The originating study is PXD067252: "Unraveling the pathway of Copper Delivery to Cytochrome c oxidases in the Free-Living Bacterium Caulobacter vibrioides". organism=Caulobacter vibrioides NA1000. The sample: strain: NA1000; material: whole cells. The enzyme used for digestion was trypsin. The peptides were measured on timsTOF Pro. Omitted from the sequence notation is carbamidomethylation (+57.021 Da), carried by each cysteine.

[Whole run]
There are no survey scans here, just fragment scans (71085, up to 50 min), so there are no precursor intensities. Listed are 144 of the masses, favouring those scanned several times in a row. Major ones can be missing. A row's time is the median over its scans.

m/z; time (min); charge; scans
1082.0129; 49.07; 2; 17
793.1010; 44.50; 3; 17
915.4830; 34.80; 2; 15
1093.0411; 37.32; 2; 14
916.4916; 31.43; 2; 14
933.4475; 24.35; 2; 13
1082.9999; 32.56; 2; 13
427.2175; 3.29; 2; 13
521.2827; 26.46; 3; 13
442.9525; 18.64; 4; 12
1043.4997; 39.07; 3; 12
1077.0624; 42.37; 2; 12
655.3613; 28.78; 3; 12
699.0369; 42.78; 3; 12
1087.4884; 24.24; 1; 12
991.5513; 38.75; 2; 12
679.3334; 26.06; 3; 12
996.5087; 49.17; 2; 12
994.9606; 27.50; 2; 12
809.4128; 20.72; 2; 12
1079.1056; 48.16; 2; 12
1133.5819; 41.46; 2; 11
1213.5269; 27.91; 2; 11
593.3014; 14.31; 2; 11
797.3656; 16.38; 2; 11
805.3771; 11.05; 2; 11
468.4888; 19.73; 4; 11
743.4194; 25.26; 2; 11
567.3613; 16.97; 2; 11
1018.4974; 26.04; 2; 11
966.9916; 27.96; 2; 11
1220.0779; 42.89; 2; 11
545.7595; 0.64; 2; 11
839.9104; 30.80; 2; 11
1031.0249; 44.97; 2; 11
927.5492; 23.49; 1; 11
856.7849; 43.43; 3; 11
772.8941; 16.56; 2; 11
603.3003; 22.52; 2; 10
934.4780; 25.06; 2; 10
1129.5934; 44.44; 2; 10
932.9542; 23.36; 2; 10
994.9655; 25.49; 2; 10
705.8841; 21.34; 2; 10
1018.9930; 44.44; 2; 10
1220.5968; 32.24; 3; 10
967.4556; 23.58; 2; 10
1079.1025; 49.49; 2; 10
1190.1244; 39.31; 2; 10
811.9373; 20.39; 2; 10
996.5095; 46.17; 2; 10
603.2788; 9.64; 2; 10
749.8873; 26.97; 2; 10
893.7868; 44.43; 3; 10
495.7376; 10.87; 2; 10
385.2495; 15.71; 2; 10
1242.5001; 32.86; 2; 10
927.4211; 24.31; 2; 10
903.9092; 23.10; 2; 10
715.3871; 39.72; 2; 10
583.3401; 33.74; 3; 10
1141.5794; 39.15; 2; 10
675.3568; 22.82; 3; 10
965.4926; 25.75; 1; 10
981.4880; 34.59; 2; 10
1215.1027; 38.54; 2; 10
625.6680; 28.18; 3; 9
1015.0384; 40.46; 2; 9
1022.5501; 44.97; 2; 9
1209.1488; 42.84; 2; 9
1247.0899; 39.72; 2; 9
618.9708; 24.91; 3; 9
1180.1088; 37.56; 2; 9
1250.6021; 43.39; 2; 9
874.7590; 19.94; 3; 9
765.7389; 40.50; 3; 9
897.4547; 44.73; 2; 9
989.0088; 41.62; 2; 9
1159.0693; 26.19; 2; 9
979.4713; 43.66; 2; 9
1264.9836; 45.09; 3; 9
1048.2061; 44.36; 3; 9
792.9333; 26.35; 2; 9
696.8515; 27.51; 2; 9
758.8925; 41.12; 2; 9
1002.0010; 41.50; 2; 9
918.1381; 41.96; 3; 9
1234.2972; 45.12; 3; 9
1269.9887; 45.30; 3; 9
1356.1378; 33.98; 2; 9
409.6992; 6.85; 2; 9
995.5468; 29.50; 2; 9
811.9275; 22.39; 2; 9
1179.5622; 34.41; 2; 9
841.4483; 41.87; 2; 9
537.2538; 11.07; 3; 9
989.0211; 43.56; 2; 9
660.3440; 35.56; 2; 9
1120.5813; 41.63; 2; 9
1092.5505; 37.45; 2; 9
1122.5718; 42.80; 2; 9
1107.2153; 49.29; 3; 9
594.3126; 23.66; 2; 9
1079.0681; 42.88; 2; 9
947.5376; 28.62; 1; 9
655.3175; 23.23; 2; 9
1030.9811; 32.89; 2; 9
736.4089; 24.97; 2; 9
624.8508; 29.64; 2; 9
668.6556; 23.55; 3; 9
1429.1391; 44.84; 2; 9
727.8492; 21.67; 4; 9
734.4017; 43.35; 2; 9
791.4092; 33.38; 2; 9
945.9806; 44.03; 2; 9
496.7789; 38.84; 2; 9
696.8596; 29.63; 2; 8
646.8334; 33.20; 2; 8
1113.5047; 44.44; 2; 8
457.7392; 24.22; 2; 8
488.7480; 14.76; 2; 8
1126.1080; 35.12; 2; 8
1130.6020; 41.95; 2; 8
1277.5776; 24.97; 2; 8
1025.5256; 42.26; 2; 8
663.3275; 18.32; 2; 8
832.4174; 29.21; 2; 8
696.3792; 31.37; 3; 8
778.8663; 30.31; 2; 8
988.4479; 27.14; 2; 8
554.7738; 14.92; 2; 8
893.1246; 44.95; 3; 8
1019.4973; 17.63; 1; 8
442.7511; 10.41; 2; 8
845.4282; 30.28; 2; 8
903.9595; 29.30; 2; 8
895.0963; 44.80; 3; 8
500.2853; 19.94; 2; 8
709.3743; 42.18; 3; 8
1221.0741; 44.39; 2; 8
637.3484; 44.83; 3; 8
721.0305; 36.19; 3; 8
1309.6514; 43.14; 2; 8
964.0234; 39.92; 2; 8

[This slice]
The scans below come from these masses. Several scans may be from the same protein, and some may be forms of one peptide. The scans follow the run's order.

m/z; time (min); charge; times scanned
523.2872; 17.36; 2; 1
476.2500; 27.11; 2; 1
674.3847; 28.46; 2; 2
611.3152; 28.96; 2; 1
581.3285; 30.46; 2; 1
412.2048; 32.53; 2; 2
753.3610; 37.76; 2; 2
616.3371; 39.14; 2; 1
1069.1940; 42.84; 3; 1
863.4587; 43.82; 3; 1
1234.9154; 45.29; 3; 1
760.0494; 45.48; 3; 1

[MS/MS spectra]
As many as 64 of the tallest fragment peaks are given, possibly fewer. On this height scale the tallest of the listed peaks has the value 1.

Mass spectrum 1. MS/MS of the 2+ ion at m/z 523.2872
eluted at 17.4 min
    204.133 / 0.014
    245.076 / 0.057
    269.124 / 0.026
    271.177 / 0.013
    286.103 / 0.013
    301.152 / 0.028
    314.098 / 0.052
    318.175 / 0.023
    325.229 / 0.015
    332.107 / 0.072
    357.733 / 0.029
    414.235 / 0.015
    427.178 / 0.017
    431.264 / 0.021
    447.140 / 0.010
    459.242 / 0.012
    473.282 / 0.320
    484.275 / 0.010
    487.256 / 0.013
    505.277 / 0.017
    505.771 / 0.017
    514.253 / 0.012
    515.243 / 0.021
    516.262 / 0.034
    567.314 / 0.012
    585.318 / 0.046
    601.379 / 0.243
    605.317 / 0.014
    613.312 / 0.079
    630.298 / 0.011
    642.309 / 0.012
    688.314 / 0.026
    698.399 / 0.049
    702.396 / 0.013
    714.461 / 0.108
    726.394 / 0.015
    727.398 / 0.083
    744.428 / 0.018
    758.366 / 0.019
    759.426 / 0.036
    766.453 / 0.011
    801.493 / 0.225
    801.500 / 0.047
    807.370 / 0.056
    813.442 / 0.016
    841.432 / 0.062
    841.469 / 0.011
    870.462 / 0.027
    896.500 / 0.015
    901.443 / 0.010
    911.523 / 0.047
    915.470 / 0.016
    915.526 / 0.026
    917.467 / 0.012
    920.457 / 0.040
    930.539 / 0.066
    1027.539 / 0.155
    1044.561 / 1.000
Marked peaks: 473.282: y4, 601.379: y5, 714.461: y6, 357.733: y6++, 801.493: y7, 930.539: y8, 245.076: b2, 332.107: b3, 758.366: b7, 271.177: y2-NH3, 314.098: b3-H2O, 427.178: b4-H2O
Rank 1: DESLKGQIR
ID confidence: very strong, 99%

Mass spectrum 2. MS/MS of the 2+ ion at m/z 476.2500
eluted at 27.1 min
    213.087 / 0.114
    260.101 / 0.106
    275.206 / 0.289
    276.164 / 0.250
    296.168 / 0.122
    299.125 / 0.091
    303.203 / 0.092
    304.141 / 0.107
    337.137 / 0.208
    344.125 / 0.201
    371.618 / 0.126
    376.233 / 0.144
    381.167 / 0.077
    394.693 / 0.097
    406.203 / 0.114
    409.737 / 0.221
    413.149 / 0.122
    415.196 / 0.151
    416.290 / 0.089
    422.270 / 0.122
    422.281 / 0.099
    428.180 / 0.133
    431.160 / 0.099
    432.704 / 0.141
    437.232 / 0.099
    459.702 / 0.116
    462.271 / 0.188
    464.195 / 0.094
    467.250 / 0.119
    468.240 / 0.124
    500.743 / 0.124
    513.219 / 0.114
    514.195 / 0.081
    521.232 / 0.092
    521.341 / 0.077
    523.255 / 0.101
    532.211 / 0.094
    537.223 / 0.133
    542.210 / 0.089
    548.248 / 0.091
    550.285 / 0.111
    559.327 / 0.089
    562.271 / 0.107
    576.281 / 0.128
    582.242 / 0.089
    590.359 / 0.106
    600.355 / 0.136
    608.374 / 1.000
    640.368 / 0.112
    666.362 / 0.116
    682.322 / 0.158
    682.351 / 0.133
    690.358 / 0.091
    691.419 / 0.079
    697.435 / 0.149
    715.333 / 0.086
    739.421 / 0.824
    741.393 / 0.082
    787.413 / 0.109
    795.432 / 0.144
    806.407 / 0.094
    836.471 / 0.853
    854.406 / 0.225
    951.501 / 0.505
Marked peaks: 275.206: y2, 422.281: y3, 521.341: y4, 608.374: y5, 739.421: y6, 836.471: y7, 213.087: b2, 344.125: b3, 431.160: b4, 590.359: y5-H2O, 409.737: y7-H2O++, 413.149: b4-H2O, 394.693: b7-NH3++, 467.250: precursor-H2O++, 951.501: precursor, 462.271: int. SVFK, 562.271: int. PMSVF
Rank 1: DPMSVFKK
ID confidence: very strong, 99%

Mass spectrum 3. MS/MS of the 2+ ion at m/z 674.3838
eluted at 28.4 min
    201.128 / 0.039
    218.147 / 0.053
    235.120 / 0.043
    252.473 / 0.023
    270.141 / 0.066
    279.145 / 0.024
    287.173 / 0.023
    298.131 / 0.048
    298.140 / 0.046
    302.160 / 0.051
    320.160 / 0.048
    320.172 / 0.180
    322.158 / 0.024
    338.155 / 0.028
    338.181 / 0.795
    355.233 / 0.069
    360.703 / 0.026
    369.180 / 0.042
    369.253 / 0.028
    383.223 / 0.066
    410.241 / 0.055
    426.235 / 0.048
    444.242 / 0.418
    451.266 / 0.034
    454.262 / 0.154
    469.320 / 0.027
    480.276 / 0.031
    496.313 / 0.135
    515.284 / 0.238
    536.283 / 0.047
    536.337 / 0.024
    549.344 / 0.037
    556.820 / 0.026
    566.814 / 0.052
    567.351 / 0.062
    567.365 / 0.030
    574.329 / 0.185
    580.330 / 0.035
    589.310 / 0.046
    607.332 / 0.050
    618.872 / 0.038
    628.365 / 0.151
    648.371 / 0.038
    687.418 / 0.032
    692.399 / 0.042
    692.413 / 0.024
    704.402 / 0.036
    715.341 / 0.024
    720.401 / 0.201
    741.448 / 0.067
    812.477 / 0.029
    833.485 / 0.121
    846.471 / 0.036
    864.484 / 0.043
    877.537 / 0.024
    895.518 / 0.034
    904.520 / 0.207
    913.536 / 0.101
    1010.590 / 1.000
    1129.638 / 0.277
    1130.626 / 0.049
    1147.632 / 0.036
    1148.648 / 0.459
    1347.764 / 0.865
Marked peaks: 218.147: y2, 444.242: y4, 515.284: y5, 628.365: y6, 741.448: y7, 812.477: y8, 913.536: y9, 1010.590: y10, 1147.632: y11, 574.329: y11++, 338.181: b3, 536.283: b5, 607.332: b6, 720.401: b7, 360.703: b7++, 833.485: b8, 904.520: b9, 1130.626: b11, 426.235: y4-H2O, 895.518: y9-H2O, 1129.638: y11-H2O, 320.172: b3-H2O, 589.310: b6-H2O, 1347.764: precursor, 235.120: int. HP, 298.140: int. APE, 496.313: int. PTAII, 567.351: int. PTAIIA
Rank 1: SIHPTAIIAPEAK
ID confidence: very strong, 99%

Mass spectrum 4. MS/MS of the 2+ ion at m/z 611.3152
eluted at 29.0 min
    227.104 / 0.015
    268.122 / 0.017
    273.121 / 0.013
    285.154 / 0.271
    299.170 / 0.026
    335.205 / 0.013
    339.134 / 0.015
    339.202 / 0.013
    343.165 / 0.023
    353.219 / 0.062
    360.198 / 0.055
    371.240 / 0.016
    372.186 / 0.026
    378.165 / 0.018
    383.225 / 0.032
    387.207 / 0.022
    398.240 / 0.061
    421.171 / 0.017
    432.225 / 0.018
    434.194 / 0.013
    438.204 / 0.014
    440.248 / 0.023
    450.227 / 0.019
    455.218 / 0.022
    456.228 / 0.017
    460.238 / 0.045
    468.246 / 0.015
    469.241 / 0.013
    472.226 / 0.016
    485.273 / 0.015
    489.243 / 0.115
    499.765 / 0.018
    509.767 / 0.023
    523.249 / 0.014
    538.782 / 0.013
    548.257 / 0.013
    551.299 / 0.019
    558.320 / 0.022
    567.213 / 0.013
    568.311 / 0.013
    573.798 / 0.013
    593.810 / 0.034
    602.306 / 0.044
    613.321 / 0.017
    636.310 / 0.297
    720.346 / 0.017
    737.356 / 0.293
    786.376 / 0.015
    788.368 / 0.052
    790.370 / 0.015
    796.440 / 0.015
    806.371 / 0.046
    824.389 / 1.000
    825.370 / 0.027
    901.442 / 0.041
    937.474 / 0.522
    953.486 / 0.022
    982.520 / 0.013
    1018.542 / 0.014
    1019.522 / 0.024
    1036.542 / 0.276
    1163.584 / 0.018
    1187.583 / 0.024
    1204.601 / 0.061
Marked peaks: 360.198: y3, 489.243: y4, 636.310: y5, 737.356: y6, 824.389: y7, 937.474: y8, 469.241: y8++, 1036.542: y9, 285.154: b3, 398.240: b4, 485.273: b5, 460.238: y8-H2O++, 1019.522: y9-NH3, 509.767: y9-H2O++, 573.798: y10-H2O++, 468.246: b5-NH3, 568.311: b6-H2O, 602.306: precursor-H2O++, 378.165: int. TFE
Rank 1: GQVLSTFEQGR
ID confidence: very strong, 99%

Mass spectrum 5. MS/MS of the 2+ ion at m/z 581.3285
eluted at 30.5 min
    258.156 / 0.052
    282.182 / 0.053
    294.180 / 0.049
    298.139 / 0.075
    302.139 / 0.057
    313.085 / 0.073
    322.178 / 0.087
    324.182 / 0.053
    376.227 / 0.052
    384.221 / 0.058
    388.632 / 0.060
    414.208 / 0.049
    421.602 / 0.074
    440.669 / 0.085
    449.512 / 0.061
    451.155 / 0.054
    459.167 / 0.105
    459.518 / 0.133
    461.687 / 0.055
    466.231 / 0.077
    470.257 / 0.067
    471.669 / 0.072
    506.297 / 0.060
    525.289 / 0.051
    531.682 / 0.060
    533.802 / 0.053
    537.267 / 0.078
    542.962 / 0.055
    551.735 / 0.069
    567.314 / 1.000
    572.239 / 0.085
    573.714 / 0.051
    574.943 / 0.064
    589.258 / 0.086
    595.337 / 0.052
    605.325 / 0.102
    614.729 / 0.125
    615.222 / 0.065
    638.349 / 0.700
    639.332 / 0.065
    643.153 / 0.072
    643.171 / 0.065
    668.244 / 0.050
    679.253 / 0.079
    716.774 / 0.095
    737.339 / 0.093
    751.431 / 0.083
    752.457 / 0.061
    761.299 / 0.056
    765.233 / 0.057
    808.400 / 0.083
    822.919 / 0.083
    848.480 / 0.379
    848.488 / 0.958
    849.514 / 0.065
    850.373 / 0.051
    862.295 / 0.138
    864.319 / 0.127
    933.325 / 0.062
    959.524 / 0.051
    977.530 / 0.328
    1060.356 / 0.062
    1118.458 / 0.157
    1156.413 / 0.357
Marked peaks: 470.257: y4, 567.314: y5, 638.349: y6, 751.431: y7, 376.227: y7++, 848.488: y8, 977.530: y9, 595.337: b6, 959.524: y9-H2O, 506.297: b5-H2O, 282.182: int. PIA, 605.325: int. PIAPPE
Rank 1: AIEPIAPPEPK
ID confidence: very strong, 99%

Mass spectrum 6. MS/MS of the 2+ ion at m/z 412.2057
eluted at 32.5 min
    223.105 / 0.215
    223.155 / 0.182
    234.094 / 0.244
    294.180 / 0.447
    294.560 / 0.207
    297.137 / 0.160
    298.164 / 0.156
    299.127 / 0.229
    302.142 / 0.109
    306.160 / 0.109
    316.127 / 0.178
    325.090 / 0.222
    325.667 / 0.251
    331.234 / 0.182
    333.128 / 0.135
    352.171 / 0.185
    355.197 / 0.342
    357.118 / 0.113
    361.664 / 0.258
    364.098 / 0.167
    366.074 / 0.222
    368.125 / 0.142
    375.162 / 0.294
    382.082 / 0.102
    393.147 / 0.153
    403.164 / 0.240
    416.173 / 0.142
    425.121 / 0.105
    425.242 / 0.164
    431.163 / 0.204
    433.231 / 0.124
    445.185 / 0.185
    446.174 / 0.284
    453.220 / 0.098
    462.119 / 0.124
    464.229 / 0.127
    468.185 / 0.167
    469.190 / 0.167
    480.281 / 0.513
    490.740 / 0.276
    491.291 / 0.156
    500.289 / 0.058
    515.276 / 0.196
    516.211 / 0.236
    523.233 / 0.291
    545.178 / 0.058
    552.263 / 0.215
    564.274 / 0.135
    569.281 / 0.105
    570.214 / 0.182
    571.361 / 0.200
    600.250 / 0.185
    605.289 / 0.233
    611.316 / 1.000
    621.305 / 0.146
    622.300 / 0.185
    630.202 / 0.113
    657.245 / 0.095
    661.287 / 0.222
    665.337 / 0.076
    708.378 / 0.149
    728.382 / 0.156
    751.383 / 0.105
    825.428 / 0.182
Compared with scan 2, this peptide measures about 128.09 Da lighter. Shared peaks include scan 2's b4. Shifted by that mass: that scan's y5 to 480.281 (y4 here), y7 to 708.378 (y6 here).
Marked peaks: 294.180: y2, 480.281: y4, 611.316: y5, 306.160: y5++, 708.378: y6, 431.163: b4, 316.127: a3, 403.164: a4
Rank 1: DPMSVFK
ID confidence: very strong, 98%

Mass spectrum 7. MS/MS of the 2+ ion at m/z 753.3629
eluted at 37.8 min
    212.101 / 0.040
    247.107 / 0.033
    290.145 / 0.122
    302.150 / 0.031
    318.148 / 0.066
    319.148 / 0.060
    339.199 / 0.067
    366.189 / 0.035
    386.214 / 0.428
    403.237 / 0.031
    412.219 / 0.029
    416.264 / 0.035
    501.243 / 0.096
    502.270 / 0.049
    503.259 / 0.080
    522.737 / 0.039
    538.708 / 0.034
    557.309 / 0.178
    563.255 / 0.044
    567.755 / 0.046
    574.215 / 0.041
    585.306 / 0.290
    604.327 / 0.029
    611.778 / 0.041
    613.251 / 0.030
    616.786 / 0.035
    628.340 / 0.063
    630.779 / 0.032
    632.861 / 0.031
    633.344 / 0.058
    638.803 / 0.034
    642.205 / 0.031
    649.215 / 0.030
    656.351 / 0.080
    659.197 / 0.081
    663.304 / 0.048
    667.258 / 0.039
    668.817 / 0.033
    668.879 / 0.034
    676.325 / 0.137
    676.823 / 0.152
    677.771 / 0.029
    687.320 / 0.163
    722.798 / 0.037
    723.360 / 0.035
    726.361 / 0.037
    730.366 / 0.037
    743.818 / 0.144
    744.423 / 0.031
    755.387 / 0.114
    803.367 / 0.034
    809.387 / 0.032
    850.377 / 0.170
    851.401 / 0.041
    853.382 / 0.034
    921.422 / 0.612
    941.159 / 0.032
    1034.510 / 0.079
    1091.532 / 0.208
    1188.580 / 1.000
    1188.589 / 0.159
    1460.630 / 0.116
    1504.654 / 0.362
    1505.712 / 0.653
Marked peaks: 386.214: y3, 501.243: y4, 687.320: y5, 850.377: y6, 921.422: y7, 1034.510: y8, 1091.532: y9, 1188.580: y10, 676.325: y11++, 318.148: b3, 585.306: b6, 656.351: b7, 290.145: a3, 557.309: a6, 1505.712: precursor, 502.270: int. PGIAY, 676.823: y11++ iso1
Rank 1: GPYPGIAYWDPNR
ID confidence: very strong, 99%

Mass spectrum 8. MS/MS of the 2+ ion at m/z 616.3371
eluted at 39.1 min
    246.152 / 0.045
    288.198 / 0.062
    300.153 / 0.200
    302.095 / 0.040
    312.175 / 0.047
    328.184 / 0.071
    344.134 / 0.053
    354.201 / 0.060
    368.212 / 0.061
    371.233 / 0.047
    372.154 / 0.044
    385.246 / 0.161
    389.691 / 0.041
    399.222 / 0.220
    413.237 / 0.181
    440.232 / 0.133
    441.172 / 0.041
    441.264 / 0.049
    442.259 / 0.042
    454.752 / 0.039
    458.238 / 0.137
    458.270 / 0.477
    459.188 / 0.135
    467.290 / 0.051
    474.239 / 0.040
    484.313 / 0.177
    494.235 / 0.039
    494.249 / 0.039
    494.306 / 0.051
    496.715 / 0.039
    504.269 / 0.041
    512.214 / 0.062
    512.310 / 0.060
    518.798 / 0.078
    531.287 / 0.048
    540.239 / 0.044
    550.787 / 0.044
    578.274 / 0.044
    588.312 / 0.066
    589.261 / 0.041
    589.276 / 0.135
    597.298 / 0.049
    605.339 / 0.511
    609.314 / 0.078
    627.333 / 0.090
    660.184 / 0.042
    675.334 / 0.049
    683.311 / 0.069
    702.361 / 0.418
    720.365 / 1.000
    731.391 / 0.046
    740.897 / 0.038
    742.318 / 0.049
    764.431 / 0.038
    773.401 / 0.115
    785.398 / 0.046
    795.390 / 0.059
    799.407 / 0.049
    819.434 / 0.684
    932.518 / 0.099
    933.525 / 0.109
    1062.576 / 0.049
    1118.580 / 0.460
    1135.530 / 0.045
Marked peaks: 458.270: y4, 605.339: y5, 720.365: y6, 819.434: y7, 932.518: y8, 531.287: y9++, 1118.580: y10, 300.153: b3, 413.237: b4, 512.310: b5, 627.333: b6, 588.312: y5-NH3, 702.361: y6-H2O, 550.787: y10-H2O++, 385.246: a4, 484.313: a5, 328.184: int. LVD, 399.222: int. GELV, 933.525: y8 iso1
Rank 1: IGELVDFPSVR
ID confidence: very strong, 99%

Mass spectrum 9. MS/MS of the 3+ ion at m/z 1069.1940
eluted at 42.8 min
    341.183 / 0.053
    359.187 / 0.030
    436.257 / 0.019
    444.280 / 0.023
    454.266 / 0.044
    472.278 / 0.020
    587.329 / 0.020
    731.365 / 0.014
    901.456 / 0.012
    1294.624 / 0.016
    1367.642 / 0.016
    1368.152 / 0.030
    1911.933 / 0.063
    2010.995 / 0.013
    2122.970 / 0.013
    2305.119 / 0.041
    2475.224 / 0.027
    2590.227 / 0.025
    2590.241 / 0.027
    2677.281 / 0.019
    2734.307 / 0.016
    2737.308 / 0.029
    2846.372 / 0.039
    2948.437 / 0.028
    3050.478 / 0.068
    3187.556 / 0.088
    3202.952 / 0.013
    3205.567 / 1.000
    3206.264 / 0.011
Marked peaks: 1911.933: y18, 2010.995: y19, 2305.119: y21, 2475.224: y23, 2590.241: y24, 2677.281: y25, 2734.307: y26, 1367.642: y26++, 2948.437: y28, 359.187: b4, 472.278: b5, 731.365: b8, 901.456: b10, 1294.624: b13, 341.183: b4-H2O, 454.266: b5-H2O, 444.280: a5, 3205.567: precursor, 1368.152: y26++ iso1
Rank 1: GVTTIGSDGLYMVGSHVAHDCTVGDFVVLAK
ID confidence: strong, 90%

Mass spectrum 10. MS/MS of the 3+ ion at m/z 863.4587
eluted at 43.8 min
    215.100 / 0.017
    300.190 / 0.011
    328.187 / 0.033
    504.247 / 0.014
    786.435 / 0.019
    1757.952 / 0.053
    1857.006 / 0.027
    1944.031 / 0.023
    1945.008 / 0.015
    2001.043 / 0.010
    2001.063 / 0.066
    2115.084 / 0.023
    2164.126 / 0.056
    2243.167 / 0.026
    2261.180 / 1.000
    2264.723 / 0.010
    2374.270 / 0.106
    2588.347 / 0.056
Marked peaks: 786.435: y15++, 1757.952: y16, 1857.006: y17, 1944.031: y18, 2001.063: y19, 2164.126: y20, 2261.180: y21, 2374.270: y22, 215.100: b2, 328.187: b3, 2243.167: y21-H2O, 300.190: a3, 2588.347: precursor, 504.247: int. PYGSV
Rank 1: DVIPYGSVWGNHAHLEGLNLVGLK
ID confidence: strong, 90%

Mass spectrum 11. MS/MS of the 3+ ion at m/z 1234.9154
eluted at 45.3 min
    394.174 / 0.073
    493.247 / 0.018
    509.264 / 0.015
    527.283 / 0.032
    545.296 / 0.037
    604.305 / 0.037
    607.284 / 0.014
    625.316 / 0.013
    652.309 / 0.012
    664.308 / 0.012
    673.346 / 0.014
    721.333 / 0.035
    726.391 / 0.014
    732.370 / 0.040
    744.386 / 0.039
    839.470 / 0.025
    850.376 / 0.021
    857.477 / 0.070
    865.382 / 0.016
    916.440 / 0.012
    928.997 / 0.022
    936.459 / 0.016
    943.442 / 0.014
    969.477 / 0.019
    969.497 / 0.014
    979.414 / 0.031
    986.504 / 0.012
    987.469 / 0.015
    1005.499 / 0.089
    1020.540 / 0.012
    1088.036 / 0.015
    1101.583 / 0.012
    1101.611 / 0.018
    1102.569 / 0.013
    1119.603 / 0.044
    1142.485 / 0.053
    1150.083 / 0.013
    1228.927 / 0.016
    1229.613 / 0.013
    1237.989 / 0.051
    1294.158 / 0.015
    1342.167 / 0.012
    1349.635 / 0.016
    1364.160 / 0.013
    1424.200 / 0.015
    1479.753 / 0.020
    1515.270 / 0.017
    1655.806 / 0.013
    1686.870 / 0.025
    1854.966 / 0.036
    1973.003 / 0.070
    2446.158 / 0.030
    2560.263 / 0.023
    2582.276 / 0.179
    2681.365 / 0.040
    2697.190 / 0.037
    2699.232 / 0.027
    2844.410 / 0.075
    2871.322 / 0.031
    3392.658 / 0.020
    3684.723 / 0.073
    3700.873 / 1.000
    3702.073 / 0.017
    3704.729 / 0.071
Marked peaks: none
Rank 1: no reliable match
A peptide near this m/z would explain some peaks: GGAGYVVQTTAPMNIGGEVAVNSCLLYEEGGNVSCK/3 at m/z 1234.58, with 394.174: y3, 493.247: y4, 604.305: b7, 607.284: y5, 664.308: y6, 721.333: y7, 732.370: b8, 850.376: y8, 979.414: y9, 1005.499: b11, 1142.485: y10, 2560.263: b26

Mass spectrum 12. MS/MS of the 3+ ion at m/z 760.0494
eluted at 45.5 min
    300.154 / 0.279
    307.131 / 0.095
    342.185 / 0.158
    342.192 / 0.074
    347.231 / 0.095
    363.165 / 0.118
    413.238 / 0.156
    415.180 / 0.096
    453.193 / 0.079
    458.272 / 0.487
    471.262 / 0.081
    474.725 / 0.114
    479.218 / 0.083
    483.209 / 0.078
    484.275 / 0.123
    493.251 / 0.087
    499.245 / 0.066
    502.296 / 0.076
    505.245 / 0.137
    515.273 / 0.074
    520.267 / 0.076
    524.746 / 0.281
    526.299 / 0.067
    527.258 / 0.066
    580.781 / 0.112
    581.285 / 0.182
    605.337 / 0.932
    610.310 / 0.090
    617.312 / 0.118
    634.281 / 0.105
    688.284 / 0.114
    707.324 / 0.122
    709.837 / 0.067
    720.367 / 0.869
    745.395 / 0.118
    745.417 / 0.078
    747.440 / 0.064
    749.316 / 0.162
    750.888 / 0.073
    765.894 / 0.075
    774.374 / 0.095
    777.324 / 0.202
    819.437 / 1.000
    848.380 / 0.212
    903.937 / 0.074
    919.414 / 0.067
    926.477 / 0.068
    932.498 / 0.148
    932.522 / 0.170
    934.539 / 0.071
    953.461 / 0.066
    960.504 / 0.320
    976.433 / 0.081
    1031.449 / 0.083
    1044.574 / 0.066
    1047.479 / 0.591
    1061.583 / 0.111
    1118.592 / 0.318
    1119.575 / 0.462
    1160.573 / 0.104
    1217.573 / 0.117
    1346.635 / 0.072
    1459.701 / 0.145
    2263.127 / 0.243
Relative to scan 8, the neutral mass is about 1046.47 Da heavier. The peaks in common include that scan's y4, y5, y6, y7, y8 and y10. Moved by the same mass: scan 8's b3 to 1346.635 (b13 here), b4 to 1459.701 (b14 here).
Marked peaks: 458.272: y4, 605.337: y5, 720.367: y6, 819.437: y7, 932.522: y8, 1061.583: y9, 1118.592: y10, 505.245: b5, 634.281: b6, 749.316: b7, 848.380: b8, 976.433: b9, 1047.479: b10, 1160.573: b11, 1217.573: b12, 1346.635: b13, 1459.701: b14, 300.154: int. IGE, 363.165: int. AQY, 413.238: int. IGEL
Rank 1: AAAQYEDVQAIGELVDFPSVR
ID confidence: very strong, 99%

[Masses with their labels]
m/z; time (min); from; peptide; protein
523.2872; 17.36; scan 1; DESLKGQIR; DUF2939 domain-containing protein (A0A0H3CA78)
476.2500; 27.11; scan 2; DPMSVFKK; DUF2939 domain-containing protein (A0A0H3CA78)
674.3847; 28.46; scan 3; SIHPTAIIAPEAK; lpxA
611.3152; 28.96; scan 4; GQVLSTFEQGR; NfeD-related membrane protease regulator (A0A0H3CD70)
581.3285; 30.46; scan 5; AIEPIAPPEPK; DUF2939 domain-containing protein (A0A0H3CA78)
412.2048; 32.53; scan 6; DPMSVFK; DUF2939 domain-containing protein (A0A0H3CA78)
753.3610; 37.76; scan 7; GPYPGIAYWDPNR; DUF2939 domain-containing protein (A0A0H3CA78)
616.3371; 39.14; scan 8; IGELVDFPSVR; DUF2939 domain-containing protein (A0A0H3CA78)
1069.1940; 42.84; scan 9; GVTTIGSDGLYMVGSHVAHDCTVGDFVVLAK; lpxA
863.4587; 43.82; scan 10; DVIPYGSVWGNHAHLEGLNLVGLK; lpxA
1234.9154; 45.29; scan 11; no label; -
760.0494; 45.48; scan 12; AAAQYEDVQAIGELVDFPSVR; DUF2939 domain-containing protein (A0A0H3CA78)

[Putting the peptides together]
- Scans 1, 2, 5, 6, 7, 8 and 12: 7 peptides of DUF2939 domain-containing protein (CCNA_02608, A0A0H3CA78). These scans cover residues 35-55, 79-97, 126-134 and 139-151 of its 192 residues.
- Scans 3, 9 and 10: 3 peptides of Acyl-[acyl-carrier-protein]--UDP-N-acetylglucosamine O-acyltransferase (lpxA, B8GWR1). These scans cover residues 2-14, 102-132 and 175-198 of its 263 residues.